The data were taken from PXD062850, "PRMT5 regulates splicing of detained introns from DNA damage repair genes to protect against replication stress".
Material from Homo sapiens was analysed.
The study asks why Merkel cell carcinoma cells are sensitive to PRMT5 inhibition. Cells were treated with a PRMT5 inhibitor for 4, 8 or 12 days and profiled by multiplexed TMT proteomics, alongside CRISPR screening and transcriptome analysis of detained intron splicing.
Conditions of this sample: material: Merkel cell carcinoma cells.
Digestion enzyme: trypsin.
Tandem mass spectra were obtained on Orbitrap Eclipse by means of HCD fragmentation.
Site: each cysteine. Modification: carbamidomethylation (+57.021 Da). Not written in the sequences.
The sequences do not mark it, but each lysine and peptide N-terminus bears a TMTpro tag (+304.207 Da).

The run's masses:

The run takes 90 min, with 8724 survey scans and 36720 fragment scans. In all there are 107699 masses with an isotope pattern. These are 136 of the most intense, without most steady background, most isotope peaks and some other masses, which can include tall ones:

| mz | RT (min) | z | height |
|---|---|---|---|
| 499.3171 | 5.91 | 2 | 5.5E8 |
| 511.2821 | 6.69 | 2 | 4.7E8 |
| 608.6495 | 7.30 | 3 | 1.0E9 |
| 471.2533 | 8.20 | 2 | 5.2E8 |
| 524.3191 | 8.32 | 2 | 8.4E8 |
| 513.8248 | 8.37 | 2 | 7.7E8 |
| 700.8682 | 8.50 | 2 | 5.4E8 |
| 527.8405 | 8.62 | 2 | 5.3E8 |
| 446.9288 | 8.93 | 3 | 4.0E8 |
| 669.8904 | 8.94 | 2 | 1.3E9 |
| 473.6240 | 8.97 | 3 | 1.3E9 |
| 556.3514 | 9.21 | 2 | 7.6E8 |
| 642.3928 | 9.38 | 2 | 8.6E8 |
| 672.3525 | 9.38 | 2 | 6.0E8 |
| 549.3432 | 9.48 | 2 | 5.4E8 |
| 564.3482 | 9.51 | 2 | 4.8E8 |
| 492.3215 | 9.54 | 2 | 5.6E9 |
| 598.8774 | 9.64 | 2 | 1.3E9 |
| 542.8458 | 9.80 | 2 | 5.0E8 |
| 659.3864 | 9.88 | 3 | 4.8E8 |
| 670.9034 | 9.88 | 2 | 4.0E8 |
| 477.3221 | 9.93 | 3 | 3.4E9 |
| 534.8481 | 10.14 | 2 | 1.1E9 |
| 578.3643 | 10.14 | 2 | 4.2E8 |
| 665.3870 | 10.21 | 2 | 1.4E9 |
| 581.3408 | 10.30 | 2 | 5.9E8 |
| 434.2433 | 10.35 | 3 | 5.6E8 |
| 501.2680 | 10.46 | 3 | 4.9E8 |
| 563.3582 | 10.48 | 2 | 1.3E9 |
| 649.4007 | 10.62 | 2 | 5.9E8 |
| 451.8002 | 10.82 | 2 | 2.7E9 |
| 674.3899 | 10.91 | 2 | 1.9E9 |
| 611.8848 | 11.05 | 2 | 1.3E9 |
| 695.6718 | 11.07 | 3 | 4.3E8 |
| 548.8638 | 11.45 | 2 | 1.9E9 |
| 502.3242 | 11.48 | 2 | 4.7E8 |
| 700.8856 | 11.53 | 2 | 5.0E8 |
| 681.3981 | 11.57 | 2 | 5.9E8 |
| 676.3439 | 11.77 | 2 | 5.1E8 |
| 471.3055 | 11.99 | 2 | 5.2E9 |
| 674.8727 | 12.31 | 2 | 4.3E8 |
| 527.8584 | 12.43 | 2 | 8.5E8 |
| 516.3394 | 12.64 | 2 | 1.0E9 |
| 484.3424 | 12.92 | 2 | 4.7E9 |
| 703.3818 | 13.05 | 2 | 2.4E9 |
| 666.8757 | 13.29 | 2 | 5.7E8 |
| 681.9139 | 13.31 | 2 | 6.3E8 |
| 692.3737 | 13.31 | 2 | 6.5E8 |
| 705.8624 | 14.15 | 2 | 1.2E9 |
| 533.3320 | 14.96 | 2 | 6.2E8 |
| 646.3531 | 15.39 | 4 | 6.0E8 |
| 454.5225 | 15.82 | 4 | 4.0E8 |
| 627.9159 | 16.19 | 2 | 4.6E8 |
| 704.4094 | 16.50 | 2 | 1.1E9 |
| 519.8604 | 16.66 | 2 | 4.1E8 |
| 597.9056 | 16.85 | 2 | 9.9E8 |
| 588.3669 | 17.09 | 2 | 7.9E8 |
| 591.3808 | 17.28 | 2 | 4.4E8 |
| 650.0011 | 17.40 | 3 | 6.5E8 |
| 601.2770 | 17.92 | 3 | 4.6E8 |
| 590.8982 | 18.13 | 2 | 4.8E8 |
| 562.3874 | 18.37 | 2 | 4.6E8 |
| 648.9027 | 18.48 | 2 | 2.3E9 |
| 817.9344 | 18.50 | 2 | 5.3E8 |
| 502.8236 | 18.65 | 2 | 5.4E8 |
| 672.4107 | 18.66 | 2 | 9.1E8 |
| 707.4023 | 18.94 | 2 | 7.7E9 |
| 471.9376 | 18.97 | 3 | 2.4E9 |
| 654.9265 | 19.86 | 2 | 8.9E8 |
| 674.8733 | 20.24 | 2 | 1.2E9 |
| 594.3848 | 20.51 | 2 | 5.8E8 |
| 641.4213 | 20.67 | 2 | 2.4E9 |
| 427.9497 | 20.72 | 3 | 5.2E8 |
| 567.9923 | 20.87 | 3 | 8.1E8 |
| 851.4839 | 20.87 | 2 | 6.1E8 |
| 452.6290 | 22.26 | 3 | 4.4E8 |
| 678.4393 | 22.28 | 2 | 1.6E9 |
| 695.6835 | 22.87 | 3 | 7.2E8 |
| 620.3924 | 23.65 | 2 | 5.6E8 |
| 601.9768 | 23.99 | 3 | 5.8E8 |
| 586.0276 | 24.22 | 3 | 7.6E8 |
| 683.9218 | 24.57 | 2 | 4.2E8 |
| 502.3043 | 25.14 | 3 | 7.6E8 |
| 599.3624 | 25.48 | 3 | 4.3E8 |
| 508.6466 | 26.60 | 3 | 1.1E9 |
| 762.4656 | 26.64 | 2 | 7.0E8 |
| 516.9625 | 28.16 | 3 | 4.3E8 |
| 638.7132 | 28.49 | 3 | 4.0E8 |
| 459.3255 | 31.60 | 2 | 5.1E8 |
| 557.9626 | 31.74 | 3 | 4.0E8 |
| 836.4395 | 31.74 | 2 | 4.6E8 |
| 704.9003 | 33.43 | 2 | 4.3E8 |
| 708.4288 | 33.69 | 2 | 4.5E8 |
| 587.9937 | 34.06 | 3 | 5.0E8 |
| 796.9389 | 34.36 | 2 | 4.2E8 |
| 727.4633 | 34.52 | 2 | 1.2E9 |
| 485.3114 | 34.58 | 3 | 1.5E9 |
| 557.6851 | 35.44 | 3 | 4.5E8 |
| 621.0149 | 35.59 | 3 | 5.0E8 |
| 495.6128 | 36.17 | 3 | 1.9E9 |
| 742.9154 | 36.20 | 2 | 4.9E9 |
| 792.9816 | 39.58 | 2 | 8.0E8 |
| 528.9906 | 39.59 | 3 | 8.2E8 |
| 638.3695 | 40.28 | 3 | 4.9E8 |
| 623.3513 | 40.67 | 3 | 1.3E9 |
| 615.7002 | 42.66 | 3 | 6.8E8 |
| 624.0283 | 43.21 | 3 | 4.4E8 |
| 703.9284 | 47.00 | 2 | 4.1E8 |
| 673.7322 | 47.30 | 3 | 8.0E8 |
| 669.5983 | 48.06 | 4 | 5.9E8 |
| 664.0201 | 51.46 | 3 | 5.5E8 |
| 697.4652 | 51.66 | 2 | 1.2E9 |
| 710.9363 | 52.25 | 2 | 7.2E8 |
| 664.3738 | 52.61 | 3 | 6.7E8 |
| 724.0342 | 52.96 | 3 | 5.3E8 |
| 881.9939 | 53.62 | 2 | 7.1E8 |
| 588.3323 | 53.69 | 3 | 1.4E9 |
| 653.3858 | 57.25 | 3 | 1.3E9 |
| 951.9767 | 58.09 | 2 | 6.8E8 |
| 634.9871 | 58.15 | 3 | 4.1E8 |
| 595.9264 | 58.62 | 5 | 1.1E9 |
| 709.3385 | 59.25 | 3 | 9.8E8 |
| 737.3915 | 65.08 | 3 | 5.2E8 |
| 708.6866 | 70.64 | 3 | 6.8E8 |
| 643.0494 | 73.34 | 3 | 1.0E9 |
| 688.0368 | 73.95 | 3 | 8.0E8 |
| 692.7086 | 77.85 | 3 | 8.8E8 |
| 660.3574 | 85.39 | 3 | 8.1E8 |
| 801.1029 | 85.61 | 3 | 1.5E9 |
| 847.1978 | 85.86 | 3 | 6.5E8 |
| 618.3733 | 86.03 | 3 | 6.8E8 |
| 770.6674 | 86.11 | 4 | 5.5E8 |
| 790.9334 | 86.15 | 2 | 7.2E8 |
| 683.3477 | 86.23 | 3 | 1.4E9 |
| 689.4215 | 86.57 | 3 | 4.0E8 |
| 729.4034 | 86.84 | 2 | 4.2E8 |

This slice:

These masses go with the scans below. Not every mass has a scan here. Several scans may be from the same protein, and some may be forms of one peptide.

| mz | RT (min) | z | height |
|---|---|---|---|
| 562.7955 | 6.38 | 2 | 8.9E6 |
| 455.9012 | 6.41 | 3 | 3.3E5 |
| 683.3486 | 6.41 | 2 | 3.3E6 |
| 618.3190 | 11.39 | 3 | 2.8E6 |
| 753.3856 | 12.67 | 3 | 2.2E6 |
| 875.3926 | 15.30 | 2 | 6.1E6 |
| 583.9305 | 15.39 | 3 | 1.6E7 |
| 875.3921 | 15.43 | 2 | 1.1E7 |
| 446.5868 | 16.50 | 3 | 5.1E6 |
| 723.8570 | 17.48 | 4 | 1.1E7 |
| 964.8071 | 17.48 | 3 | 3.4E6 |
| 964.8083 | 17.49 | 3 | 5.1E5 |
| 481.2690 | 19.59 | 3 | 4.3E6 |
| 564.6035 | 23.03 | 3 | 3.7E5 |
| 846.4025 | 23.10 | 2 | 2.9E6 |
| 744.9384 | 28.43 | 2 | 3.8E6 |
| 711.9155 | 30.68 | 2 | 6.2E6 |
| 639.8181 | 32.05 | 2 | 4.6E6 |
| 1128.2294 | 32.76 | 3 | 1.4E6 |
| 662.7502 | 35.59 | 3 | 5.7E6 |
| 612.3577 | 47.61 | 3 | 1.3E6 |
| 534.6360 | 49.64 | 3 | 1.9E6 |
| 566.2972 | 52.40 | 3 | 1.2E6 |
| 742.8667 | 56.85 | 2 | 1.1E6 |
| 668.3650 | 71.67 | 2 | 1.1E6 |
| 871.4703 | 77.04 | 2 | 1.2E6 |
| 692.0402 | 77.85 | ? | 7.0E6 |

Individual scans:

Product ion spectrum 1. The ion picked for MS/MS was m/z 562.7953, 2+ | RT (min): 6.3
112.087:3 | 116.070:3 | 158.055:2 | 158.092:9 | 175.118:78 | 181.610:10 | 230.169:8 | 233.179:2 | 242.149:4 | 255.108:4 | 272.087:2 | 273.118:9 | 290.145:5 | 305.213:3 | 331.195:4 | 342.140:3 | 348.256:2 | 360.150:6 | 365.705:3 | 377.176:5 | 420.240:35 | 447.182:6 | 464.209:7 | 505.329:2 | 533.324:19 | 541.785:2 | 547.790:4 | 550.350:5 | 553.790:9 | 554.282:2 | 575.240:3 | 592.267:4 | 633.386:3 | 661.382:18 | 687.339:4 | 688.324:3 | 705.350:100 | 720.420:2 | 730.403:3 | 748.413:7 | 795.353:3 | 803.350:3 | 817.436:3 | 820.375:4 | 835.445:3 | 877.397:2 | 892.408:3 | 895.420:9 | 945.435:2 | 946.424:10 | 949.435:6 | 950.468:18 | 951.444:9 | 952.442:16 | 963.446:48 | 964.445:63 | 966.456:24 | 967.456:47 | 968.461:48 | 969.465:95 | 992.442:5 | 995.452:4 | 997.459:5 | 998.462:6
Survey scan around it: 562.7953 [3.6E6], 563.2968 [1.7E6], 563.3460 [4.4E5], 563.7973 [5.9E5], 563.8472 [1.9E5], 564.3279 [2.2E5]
Putative IDs: {"DLQSSDR": "99%"}
From: Glucose-6-phosphate 1-dehydrogenase (G6PD, P11413)
Interpreted peaks: y6+ 705.350, y1+ 175.118, b1+ 420.240, b2+ 533.324, b3+ 661.382, b6+ 950.468, y2-NH3+ 273.118, y1-NH3+ 158.092, precursor-H2O++ 553.790, b4+ 748.413, y4+ 464.209, y4-NH3+ 447.182, y3-NH3+ 360.150, y2+ 290.145, y3+ 377.176, y5+ 592.267, y6-H2O+ 687.339, int(LQ) 242.149, b4-H2O+ 730.403, b5+ 835.445, y6-NH3+ 688.324, a3+ 633.386, y5-NH3+ 575.240, tag ion 305.213, imm. R-NH3 112.087, b5-H2O+ 817.436, precursor-NH3++ 554.282, a2+ 505.329, a4+ 720.420

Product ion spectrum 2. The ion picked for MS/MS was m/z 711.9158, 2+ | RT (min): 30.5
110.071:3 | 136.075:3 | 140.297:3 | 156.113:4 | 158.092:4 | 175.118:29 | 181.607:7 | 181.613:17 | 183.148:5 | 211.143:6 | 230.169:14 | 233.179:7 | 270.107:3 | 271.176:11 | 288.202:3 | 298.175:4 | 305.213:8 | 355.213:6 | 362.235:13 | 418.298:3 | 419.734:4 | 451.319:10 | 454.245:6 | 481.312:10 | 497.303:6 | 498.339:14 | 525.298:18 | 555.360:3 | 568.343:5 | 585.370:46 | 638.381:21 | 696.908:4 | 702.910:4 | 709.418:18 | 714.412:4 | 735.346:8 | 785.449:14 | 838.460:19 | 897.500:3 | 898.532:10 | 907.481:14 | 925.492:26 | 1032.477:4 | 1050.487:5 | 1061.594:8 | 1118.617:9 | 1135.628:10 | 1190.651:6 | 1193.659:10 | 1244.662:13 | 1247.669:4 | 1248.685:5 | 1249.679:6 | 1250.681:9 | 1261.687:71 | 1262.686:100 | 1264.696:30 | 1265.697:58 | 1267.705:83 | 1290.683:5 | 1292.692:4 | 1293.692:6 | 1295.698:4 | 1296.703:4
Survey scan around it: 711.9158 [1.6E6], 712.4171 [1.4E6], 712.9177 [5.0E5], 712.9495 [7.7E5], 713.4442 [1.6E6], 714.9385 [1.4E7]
Putative IDs: {"GYIAESPILR": "99%"}
From: Nicotinamide/nicotinic acid mononucleotide adenylyltransferase 3 (NMNAT3, Q96T66)
Interpreted peaks: y5+ 585.370, y1+ 175.118, b6+ 925.492, b3+ 638.381, b5+ 838.460, b4+ 709.418, b2+ 525.298, y7+ 785.449, b6-H2O+ 907.481, y4+ 498.339, b1+ 362.235, y2-NH3+ 271.176, y4-NH3+ 481.312, b8+ 1135.628, y8+ 898.532, tag ion 305.213, y9+ 1061.594, a2+ 497.303, y5-NH3+ 568.343, precursor-H2O++ 702.910, int(SPI) 298.175, y1-NH3+ 158.092, y6+ 714.412, y2+ 288.202, a6+ 897.500, imm. Y 136.075

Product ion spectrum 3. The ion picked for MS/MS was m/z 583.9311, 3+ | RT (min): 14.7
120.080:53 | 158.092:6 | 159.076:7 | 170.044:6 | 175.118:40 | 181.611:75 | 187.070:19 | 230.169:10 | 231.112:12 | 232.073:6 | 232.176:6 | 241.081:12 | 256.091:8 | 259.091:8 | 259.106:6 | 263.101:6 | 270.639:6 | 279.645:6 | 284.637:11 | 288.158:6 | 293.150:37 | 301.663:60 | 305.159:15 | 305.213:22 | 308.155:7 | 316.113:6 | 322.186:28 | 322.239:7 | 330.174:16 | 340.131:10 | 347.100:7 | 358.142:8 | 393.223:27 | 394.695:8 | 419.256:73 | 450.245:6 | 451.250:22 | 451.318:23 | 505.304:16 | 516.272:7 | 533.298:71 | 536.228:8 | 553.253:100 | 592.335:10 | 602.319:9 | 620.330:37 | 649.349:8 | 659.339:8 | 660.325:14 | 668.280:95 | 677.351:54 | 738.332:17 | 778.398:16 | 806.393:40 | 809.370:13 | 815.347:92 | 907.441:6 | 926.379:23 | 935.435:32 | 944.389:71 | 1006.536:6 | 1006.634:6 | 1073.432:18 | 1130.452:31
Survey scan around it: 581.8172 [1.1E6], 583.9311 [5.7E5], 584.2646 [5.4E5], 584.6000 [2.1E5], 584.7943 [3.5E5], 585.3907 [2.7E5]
Putative IDs: {"NNSGEEFDCAFR": "99%"}
From: RNA cytosine C(5)-methyltransferase NSUN2 (NSUN2, Q08J23)
Interpreted peaks: y4+ 553.253, y5+ 668.280, y6+ 815.347, b1+ 419.256, y7+ 944.389, b2+ 533.298, b4+ 677.351, imm. F 120.080, b5+ 806.393, y1+ 175.118, b3+ 620.330, b6+ 935.435, y9+ 1130.452, y2+ 322.186, y3+ 393.223, y7-H2O+ 926.379, tag ion 305.213, int(GE) 187.070, y8+ 1073.432, a2+ 505.304, a5+ 778.398, y2-NH3+ 305.159, b4-NH3+ 660.325, int(EE-H2O) 241.081, a3+ 592.335, b3-H2O+ 602.319, y4-NH3+ 536.228, int(EE) 259.091, b4-H2O+ 659.339, b2-NH3+ 516.272, int(DCA) 347.100, int(GE-CO) 159.076, int(CA) 232.073, int(FD) 263.101, y1-NH3+ 158.092, a6+ 907.441, int(GEE) 316.113

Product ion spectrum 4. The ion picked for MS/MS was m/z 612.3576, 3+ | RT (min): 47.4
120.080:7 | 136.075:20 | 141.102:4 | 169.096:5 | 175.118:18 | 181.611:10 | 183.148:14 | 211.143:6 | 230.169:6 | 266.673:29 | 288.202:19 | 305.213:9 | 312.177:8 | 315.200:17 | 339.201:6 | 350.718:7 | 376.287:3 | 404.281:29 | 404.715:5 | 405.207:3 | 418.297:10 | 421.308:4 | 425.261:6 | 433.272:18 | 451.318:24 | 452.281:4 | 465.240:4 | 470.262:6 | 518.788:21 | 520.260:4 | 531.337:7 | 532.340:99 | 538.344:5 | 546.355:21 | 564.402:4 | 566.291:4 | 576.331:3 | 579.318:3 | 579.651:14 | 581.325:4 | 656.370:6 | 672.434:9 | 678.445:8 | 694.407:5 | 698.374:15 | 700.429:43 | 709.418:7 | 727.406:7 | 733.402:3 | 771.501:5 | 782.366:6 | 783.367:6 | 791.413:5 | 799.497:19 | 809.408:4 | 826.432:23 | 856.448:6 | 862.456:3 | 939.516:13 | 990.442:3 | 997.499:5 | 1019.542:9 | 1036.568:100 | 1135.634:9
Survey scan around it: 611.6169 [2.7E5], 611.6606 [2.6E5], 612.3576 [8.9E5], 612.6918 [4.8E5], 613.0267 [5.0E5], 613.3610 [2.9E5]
Putative IDs: {"VQPAVPLQCLLHR": "99%"}
From: WD repeat-containing protein 81 (WDR81, Q562E7)
Interpreted peaks: y8+ 1036.568, b2+ 532.340, b4+ 700.429, b1+ 404.281, y6+ 826.432, y8++ 518.788, b5+ 799.497, y1+ 175.118, y5+ 698.374, int(PL-CO) 183.148, y7+ 939.516, tag ion 305.213, a4+ 672.434, y9+ 1135.634, y8-NH3+ 1019.542, y2+ 312.177, int(PL) 211.143, int(PLQ) 339.201, y3+ 425.261, y7++ 470.262, a5+ 771.501, y4+ 538.344, int(PA) 169.096, y6-NH3+ 809.408, int(PA-CO) 141.102, a1+ 376.287, y6-NH3++ 405.207

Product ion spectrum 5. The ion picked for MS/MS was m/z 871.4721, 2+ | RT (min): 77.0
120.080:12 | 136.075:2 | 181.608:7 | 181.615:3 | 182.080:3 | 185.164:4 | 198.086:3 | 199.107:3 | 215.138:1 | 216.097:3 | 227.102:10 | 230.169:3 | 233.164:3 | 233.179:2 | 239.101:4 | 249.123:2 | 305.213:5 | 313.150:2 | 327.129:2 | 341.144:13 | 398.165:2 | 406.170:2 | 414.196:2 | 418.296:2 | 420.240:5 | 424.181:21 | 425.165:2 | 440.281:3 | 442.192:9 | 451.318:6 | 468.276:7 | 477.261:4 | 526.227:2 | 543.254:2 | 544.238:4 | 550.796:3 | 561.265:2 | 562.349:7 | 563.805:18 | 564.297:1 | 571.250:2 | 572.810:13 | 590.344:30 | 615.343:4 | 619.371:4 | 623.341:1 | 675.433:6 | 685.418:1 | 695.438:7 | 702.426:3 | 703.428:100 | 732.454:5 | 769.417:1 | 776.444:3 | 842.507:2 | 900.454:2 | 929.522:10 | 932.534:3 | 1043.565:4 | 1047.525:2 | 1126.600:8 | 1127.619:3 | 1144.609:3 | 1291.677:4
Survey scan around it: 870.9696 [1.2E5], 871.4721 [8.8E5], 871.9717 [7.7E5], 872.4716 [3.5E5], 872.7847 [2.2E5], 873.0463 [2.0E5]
Putative IDs: {"DGLLPENTFIVGY": "99%"}
From: Glucose-6-phosphate 1-dehydrogenase (G6PD, P11413)
Interpreted peaks: b4+ 703.428, b3+ 590.344, int(PEN) 341.144, imm. F 120.080, b6+ 929.522, int(PE) 227.102, int(PENT) 442.192, b8-H2O+ 1126.600, a3+ 562.349, a4+ 675.433, b1+ 420.240, tag ion 305.213, b7+ 1043.565, y2+ 239.101, b2+ 477.261, b9+ 1291.677, int(NT) 216.097, b8+ 1144.609, int(NT-H2O) 198.086, int(PE-CO) 199.107, y1+ 182.080, imm. Y 136.075, int(TF) 249.123, b4-H2O+ 685.418

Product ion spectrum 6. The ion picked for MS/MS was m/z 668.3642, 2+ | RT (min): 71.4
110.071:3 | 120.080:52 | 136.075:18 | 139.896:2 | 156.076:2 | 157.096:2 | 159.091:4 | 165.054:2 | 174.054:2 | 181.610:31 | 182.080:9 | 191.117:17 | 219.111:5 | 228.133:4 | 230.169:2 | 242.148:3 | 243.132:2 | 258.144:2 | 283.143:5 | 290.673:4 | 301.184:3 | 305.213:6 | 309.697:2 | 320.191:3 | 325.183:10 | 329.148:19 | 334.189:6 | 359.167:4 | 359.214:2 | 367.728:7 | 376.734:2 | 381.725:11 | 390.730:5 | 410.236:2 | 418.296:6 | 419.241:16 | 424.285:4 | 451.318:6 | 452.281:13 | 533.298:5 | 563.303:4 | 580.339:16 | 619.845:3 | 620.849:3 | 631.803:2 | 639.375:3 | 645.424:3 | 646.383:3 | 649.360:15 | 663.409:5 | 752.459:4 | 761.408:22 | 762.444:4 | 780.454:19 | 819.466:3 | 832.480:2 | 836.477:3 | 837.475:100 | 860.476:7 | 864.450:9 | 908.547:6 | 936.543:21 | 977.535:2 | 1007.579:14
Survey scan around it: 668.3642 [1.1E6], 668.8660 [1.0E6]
Putative IDs: no peptide assigned

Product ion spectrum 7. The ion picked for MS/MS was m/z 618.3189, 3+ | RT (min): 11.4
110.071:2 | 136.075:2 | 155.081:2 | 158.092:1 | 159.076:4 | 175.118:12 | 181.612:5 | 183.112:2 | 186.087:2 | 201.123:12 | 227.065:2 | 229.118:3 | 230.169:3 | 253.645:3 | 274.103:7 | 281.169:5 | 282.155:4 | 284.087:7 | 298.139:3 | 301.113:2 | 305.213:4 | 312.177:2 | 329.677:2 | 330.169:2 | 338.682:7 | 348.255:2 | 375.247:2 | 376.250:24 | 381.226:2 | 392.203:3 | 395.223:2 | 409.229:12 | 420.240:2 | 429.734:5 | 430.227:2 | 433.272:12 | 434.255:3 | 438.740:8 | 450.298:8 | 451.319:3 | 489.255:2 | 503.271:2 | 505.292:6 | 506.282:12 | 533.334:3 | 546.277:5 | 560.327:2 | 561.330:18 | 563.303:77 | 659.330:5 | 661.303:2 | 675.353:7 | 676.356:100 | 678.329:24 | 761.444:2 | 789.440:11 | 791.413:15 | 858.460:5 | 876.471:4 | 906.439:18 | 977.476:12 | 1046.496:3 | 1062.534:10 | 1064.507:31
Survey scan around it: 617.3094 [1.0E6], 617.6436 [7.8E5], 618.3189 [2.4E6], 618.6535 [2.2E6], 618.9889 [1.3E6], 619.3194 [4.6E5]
Putative IDs: {"AGQDISADLDGPPHR": "99%"}
From: Fatty acid 2-hydroxylase (FA2H, Q7L5A8)
Interpreted peaks: b4+ 676.356, y5+ 563.303, y10+ 1064.507, b1+ 376.250, y6+ 678.329, y8+ 906.439, b3+ 561.330, y7+ 791.413, b2+ 433.272, y4+ 506.282, int(IS) 201.123, y9+ 977.476, y1+ 175.118, y3+ 409.229, b5+ 789.440, b8+ 1062.534, int(SAD) 274.103, b6-H2O+ 858.460, y5-NH3+ 546.277, b4-NH3+ 659.330, b6+ 876.471, tag ion 305.213, int(SA) 159.076, y5++ 282.155, y4++ 253.645, int(DI) 229.118, y10-H2O+ 1046.496, a3+ 533.334, y3-NH3+ 392.203, int(IS-H2O) 183.112, y4-NH3+ 489.255, y2+ 312.177, a1+ 348.255, y6-NH3+ 661.303, int(GQD) 301.113, int(GQ) 186.087, imm. H 110.071, int(GP) 155.081, a5+ 761.444, y1-NH3+ 158.092

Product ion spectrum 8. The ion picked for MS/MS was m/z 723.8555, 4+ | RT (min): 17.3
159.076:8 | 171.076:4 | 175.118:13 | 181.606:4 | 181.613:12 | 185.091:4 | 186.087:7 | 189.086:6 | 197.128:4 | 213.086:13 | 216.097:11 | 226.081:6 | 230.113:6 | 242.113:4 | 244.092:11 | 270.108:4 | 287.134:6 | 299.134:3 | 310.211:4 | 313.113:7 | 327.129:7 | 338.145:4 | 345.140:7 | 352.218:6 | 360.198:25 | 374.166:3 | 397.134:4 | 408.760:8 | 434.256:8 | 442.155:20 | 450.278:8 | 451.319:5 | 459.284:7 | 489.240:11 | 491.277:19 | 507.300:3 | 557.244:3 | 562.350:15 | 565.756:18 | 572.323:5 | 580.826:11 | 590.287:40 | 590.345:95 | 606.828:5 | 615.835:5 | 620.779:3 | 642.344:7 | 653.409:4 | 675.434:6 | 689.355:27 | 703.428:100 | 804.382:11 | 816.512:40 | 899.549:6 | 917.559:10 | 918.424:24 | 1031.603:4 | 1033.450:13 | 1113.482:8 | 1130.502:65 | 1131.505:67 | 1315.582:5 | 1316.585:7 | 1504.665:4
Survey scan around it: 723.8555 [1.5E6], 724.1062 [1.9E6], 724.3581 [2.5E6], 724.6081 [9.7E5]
Putative IDs: {"EGVILTNESAASTGQPDNDVTEGQR": "99%"}
From: RNA cytosine C(5)-methyltransferase NSUN2 (NSUN2, Q08J23)
Interpreted peaks: b4+ 703.428, b3+ 590.345, y10+ M+1 1131.505, y10+ 1130.502, y5+ 590.287, b5+ 816.512, y6+ 689.355, y3+ 360.198, y8+ 918.424, int(PDND) 442.155, b2+ 491.277, y10++ 565.756, a3+ 562.350, int(PD) 213.086, y9+ 1033.450, y1+ 175.118, y7+ 804.382, int(NE) 244.092, y4+ 489.240, int(TN) 216.097, b6+ 917.559, b1+ 434.256, y10-NH3+ 1113.482, int(SA) 159.076, int(PDN) 327.129, int(TNE) 345.140, int(GQ) 186.087, y12+ M+1 1316.585, int(NE-H2O) 226.081, int(SAA) 230.113, y5-NH3++ 287.134, int(ST) 189.086, b6-H2O+ 899.549, a4+ 675.434, y12+ 1315.582, int(PD-CO) 185.091, int(ST-H2O) 171.076, b7+ 1031.603, int(STGQ) 374.166, y11-H2O++ 620.779, y10-NH3++ 557.244

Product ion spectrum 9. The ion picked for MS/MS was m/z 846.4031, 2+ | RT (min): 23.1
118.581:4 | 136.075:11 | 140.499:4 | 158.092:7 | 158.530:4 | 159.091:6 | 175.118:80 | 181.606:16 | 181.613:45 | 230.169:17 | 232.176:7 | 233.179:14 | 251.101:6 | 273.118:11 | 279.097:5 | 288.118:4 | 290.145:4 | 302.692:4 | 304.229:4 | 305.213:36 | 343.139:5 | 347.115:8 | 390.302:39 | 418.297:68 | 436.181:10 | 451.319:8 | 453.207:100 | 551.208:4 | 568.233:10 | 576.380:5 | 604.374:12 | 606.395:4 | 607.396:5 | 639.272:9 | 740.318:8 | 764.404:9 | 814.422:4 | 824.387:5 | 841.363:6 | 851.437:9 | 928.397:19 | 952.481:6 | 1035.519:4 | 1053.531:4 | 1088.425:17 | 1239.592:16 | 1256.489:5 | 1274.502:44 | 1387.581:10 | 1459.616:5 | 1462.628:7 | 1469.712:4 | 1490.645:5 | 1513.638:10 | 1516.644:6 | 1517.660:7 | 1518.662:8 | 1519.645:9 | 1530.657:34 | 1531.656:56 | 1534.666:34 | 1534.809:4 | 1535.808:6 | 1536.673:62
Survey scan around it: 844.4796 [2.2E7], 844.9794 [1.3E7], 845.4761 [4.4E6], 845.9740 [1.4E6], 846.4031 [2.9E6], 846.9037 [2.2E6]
Putative IDs: {"LWCSTTADYDR": "99%"}
From: Cation-independent mannose-6-phosphate receptor (IGF2R, P11717)
Interpreted peaks: y3+ 453.207, y1+ 175.118, b1+ 418.297, y10+ 1274.502, a1+ 390.302, tag ion 305.213, y8+ 928.397, y9+ 1088.425, b8+ 1239.592, b2+ 604.374, y2-NH3+ 273.118, imm. Y 136.075, y3-NH3+ 436.181, y4+ 568.233, b4+ 851.437, y5+ 639.272, b3+ 764.404, y6+ 740.318, int(WC) 347.115, y1-NH3+ 158.092, y7+ 841.363, int(DY-CO) 251.101, imm. W 159.091, b5+ 952.481, a2+ 576.380, y10-H2O+ 1256.489, int(DY) 279.097, b6+ 1053.531, int(TAD) 288.118, b6-H2O+ 1035.519, y4-NH3+ 551.208, y2+ 290.145

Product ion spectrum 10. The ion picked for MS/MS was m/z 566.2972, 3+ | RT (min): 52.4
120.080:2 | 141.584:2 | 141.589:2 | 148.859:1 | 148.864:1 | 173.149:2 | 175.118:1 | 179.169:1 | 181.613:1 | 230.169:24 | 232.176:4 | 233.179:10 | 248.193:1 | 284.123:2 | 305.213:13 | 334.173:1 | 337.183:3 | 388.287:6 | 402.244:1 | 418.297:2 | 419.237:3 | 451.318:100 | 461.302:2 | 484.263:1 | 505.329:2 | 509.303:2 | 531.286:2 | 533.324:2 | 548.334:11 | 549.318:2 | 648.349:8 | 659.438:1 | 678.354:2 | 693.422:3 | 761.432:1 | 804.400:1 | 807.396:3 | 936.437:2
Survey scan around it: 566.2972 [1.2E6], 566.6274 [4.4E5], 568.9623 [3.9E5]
Putative IDs: {"LDDIEEFENIR": "90%"}
From: Anaphase-promoting complex subunit CDC26 (CDC26, Q8NHZ8)
Interpreted peaks: tag ion 305.213, b3+ 648.349, y6+ 807.396, b1+ 418.297, y5+ 678.354, a2+ 505.329, y4+ 531.286, y7+ 936.437, imm. F 120.080, b2+ 533.324, y1+ 175.118, b4+ 761.432, y3+ 402.244

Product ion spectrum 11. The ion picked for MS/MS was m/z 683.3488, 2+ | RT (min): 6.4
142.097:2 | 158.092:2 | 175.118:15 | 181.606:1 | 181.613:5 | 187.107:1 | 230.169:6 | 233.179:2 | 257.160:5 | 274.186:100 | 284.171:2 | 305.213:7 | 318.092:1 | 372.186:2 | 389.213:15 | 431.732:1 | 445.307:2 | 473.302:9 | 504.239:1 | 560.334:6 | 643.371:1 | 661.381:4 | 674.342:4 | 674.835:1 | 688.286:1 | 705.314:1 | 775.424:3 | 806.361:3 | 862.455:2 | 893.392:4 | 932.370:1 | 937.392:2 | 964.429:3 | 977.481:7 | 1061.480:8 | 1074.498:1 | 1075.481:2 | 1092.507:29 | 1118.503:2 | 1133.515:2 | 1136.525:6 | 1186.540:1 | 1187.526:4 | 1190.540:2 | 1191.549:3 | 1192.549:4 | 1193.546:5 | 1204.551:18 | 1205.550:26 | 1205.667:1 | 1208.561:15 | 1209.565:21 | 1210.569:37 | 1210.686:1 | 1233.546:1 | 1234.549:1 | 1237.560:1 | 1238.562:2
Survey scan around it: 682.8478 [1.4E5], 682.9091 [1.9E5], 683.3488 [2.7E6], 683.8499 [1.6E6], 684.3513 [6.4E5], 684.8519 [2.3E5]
Putative IDs: {"PASTNSDDVR": "99%"}
From: Glucose-6-phosphate 1-dehydrogenase (G6PD, P11413)
Interpreted peaks: y2+ 274.186, b8+ 1092.507, y3+ 389.213, y1+ 175.118, b2+ 473.302, tag ion 305.213, b7+ 977.481, b3+ 560.334, y2-NH3+ 257.160, precursor-H2O++ 674.342, y8+ 893.392, b4+ 661.381, y9+ 964.429, b5+ 775.424, y7+ 806.361, y1-NH3+ 158.092, b8-NH3+ 1075.481, y3-NH3+ 372.186, b6+ 862.455, a2+ 445.307, y6+ 705.314, b4-H2O+ 643.371, y4+ 504.239, b8-H2O+ 1074.498, int(SDD) 318.092, y6-NH3+ 688.286, precursor-NH3++ 674.835

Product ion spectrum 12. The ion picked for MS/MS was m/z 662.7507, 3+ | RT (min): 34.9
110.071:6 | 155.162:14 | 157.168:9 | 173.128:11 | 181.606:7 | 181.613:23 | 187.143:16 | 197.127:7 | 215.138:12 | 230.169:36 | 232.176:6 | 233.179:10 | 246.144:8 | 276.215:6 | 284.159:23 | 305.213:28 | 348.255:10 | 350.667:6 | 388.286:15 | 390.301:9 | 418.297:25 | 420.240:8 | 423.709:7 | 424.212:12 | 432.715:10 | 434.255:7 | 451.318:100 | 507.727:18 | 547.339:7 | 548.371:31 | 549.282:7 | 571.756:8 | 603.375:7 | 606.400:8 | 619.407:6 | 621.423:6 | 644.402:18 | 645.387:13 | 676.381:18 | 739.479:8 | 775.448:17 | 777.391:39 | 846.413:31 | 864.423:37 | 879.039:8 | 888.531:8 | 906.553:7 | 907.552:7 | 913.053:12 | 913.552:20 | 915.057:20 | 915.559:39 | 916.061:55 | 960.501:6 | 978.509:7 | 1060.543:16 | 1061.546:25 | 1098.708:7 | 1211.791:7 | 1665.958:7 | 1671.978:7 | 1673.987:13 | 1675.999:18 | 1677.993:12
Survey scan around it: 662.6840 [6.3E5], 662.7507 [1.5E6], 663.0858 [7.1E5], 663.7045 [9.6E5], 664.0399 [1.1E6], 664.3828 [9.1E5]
Putative IDs: {"LEEVLTNKK": "99%"}
From: Glutathione S-transferase omega-1 (GSTO1, P78417)
Interpreted peaks: y1+ 451.318, tag ion 305.213, b1+ 418.297, b3+ 676.381, b4+ 775.448, a1+ 390.301, b5+ 888.531, y5++ 606.400, b2+ 547.339, y4+ 1098.708, y5+ 1211.791

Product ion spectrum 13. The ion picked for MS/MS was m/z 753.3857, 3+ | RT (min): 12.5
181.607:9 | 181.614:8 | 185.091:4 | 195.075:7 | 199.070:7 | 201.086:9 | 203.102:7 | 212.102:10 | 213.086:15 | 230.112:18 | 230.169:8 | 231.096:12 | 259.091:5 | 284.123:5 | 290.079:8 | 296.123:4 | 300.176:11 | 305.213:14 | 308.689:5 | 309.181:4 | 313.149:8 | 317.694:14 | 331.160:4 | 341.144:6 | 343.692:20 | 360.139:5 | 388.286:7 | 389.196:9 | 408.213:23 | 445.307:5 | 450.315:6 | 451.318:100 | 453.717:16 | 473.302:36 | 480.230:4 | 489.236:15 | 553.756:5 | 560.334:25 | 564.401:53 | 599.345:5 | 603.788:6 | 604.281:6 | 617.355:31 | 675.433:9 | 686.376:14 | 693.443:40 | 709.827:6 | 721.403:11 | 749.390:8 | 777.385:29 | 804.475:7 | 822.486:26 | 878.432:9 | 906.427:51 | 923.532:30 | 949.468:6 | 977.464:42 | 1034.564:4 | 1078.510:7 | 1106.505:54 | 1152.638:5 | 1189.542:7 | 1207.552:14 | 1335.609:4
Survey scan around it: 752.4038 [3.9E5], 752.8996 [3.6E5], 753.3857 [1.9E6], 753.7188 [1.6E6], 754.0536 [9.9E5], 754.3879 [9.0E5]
Putative IDs: {"PASGCEAETQTEELK": "99%"}
From: Cation-independent mannose-6-phosphate receptor (IGF2R, P11717)
Interpreted peaks: y1+ 451.318, b8+ 1106.505, y2+ 564.401, b6+ 906.427, b7+ 977.464, y3+ 693.443, b2+ 473.302, b4+ 617.355, y5+ 923.532, b5+ 777.385, y4+ 822.486, b3+ 560.334, int(TQ) 230.112, int(ET-H2O) 213.086, b9+ 1207.552, tag ion 305.213, int(ET) 231.096, int(TQ-H2O) 212.102, a6+ 878.432, y3-H2O+ 675.433, int(EA) 201.086, int(CE) 290.079, int(TQT-H2O) 313.149, a5+ 749.390, y4-H2O+ 804.475, b9-H2O+ 1189.542, a8+ 1078.510, int(ET-CO) 203.102, a7+ 949.468, int(TEE) 360.139, b4-H2O+ 599.345, y7+ 1152.638, int(EE) 259.091, a2+ 445.307, y6-NH3+ 1034.564, b10+ 1335.609, int(TQT) 331.160

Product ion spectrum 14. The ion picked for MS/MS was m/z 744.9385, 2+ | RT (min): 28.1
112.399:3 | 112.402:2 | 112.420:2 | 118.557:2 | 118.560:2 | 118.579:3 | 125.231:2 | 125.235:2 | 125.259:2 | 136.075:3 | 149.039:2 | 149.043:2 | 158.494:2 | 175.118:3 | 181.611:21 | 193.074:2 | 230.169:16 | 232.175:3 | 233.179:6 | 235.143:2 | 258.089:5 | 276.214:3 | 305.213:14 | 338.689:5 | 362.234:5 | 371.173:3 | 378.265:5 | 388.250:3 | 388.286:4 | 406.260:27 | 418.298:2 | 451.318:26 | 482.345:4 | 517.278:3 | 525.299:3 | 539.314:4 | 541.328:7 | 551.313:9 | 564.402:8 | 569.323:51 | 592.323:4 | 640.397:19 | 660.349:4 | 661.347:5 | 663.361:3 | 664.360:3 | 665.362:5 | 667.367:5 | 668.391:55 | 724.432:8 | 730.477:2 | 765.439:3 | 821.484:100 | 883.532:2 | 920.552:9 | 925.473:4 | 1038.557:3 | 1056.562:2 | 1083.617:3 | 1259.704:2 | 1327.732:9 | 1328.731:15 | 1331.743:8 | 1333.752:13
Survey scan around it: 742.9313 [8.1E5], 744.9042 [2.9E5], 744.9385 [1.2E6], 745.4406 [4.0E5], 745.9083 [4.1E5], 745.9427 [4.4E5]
Putative IDs: {"TYVPCLK": "99%"}
From: Large ribosomal subunit protein uL24m (MRPL24, Q96A35)
Interpreted peaks: y4+ 821.484, b3+ 668.391, b2+ 569.323, b1+ 406.260, y1+ 451.318, a3+ 640.397, tag ion 305.213, y5+ 920.552, b2-H2O+ 551.313, y2+ 564.402, y3+ 724.432, a2+ 541.328, a1+ 378.265, int(PC) 258.089, b5+ 925.473, y6+ 1083.617, imm. Y 136.075, b4+ 765.439, int(PCL) 371.173, b6+ 1038.557

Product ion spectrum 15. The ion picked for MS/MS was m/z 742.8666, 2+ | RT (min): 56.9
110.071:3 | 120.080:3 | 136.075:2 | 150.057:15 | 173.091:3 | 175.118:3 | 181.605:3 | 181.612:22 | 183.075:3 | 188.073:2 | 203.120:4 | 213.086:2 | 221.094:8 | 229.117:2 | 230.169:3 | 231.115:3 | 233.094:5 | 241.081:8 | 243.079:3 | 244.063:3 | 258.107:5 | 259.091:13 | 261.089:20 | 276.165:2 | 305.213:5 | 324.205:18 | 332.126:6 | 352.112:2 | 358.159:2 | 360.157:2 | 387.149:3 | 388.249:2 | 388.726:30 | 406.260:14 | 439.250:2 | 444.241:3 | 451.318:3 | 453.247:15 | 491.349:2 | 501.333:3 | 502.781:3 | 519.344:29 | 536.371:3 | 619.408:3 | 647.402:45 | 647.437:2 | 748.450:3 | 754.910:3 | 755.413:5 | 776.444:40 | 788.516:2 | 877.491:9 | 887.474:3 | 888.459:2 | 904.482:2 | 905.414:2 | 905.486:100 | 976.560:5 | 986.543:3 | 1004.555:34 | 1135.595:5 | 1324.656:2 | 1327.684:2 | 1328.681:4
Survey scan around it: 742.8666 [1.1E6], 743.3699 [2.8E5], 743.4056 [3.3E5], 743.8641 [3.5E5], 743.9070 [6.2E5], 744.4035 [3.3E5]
Putative IDs: {"TLQEEVMEAM": "99%"}
From: Large ribosomal subunit protein uL24m (MRPL24, Q96A35)
Interpreted peaks: b5+ 905.486, b3+ 647.402, b4+ 776.444, b6+ 1004.555, b2+ 519.344, int(ME) 261.089, y1+ 150.057, b1+ 406.260, int(EE) 259.091, a5+ 877.491, int(EE-H2O) 241.081, y2+ 221.094, y3-H2O+ 332.126, int(ME-CO) 233.094, int(QE) 258.107, b7+ 1135.595, a6+ 976.560, tag ion 305.213, int(VM-CO) 203.120, b5-H2O+ 887.474, a4+ 748.450, b6-H2O+ 986.543, b2-H2O+ 501.333, int(VM) 231.115, int(ME-H2O) 243.079, int(QEE) 387.149, a3+ 619.408, b5-NH3+ 888.459, int(EV) 229.117, int(EVM) 360.157, a2+ 491.349, int(EEV) 358.159

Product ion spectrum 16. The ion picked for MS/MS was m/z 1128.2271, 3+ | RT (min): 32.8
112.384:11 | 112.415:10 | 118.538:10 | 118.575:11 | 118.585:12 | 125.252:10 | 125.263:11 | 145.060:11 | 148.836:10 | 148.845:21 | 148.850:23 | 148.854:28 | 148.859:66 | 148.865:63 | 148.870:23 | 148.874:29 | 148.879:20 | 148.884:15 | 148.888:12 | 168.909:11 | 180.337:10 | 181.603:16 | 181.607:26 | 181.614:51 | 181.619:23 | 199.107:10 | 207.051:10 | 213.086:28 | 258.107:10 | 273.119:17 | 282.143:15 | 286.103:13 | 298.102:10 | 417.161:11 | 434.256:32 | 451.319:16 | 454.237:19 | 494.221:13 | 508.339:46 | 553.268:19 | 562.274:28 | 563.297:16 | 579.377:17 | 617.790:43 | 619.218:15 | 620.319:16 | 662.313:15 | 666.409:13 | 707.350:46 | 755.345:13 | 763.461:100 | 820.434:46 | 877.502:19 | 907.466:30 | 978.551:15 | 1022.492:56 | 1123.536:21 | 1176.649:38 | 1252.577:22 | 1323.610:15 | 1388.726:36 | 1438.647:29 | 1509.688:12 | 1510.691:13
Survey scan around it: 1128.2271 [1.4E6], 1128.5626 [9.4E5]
Putative IDs: unassigned
Seems to contain ions of: EEGSLSDTEADAVSGQLPDPTTNPSAGK, charge 3, m/z 1127.90; its peaks: y1+ 451.319, y2+ 508.339, b2+ 563.297, y3+ 579.377, b3+ 620.319, y4+ 666.409, b4+ 707.350, y5+ 763.461, b5+ 820.434, y6+ 877.502, b6+ 907.466, y7+ 978.551, b7+ 1022.492, b8+ 1123.536, y9+ 1176.649, y11+ 1388.726, b11+ 1438.647, b12+ 1509.688

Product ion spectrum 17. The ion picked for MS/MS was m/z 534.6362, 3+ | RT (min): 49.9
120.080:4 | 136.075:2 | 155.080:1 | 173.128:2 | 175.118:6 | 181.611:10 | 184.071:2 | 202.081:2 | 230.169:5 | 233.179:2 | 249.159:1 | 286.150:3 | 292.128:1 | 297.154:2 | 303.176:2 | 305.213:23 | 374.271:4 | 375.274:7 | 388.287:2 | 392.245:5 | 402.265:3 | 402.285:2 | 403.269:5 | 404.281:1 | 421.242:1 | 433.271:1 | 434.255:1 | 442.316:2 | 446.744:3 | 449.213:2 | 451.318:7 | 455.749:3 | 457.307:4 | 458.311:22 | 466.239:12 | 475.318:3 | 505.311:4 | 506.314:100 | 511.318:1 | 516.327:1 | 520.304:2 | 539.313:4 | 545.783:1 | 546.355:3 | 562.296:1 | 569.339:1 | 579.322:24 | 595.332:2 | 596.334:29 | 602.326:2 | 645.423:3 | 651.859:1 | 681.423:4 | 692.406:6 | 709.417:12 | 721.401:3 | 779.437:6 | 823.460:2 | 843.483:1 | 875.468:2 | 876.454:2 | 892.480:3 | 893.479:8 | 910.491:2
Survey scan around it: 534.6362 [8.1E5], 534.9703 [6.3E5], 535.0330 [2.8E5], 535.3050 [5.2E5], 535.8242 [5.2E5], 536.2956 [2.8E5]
Putative IDs: {"SFGINSILYQR": "99%"}
From: Mitotic spindle assembly checkpoint protein MAD2A (MAD2L1, Q13257)
Interpreted peaks: b3+ 596.334, y4+ 579.322, tag ion 305.213, b4+ 709.417, y3+ 466.239, y7+ 893.479, y5+ 692.406, y6+ 779.437, y1+ 175.118, b1+ 392.245, a4+ 681.423, b2+ 539.313, imm. F 120.080, b6-H2O+ 892.480, y2-NH3+ 286.150, imm. Y 136.075, b5+ 823.460, b6+ 910.491, y2+ 303.176, y7-NH3+ 876.454, y7-H2O+ 875.468, y3-NH3+ 449.213, a2+ 511.318, y4-NH3+ 562.296

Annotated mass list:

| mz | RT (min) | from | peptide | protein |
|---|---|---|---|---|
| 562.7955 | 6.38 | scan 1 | DLQSSDR | G6PD |
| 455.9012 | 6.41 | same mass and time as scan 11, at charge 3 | PASTNSDDVR | G6PD |
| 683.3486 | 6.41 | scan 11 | PASTNSDDVR | G6PD |
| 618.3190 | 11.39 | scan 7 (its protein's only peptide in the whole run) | AGQDISADLDGPPHR | FA2H (rests on one peptide) |
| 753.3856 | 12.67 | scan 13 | PASGCEAETQTEELK | IGF2R |
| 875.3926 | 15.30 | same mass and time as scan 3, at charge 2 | NNSGEEFDCAFR | NSUN2 |
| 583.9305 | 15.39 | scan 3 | NNSGEEFDCAFR | NSUN2 |
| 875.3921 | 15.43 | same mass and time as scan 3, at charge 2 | NNSGEEFDCAFR | NSUN2 |
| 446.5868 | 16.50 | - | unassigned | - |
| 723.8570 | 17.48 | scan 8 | EGVILTNESAASTGQPDNDVTEGQR | NSUN2 |
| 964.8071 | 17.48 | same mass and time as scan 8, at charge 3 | EGVILTNESAASTGQPDNDVTEGQR | NSUN2 |
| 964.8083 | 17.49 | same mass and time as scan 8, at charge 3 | EGVILTNESAASTGQPDNDVTEGQR | NSUN2 |
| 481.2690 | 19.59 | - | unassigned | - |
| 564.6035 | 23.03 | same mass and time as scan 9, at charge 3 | LWCSTTADYDR | IGF2R |
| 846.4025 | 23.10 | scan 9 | LWCSTTADYDR | IGF2R |
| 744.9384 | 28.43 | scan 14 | TYVPCLK | MRPL24 |
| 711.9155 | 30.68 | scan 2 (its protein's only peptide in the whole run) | GYIAESPILR | NMNAT3 (rests on one peptide) |
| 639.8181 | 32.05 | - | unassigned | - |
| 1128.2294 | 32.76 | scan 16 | unassigned | - |
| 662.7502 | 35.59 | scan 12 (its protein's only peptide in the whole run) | LEEVLTNKK | GSTO1 (rests on one peptide) |
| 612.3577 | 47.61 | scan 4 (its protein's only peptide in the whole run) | VQPAVPLQCLLHR | WDR81 (rests on one peptide) |
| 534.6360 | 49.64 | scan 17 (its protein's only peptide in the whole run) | SFGINSILYQR | MAD2L1 (rests on one peptide) |
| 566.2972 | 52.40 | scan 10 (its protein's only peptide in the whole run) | LDDIEEFENIR | CDC26 (rests on one peptide) |
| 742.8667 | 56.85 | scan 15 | TLQEEVMEAM | MRPL24 |
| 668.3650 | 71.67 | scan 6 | unassigned | - |
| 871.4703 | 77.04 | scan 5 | DGLLPENTFIVGY | G6PD |
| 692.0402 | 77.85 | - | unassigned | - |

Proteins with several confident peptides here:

- Scans 1, 5 and 11: 3 peptides of Glucose-6-phosphate 1-dehydrogenase (G6PD, P11413). These scans cover residues 58-70, 176-182 and 276-285 of its 515 residues.
- Scans 3 and 8: 2 peptides of RNA cytosine C(5)-methyltransferase NSUN2 (NSUN2, Q08J23). These scans cover residues 591-602 and 713-737 of its 767 residues.
- Scans 9 and 13: 2 peptides of Cation-independent mannose-6-phosphate receptor (IGF2R, P11717). These scans cover residues 983-997 and 1925-1935 of its 2491 residues.
- Scans 14 and 15: 2 peptides of Large ribosomal subunit protein uL24m (MRPL24, Q96A35). These scans cover residues 186-202 of its 216 residues.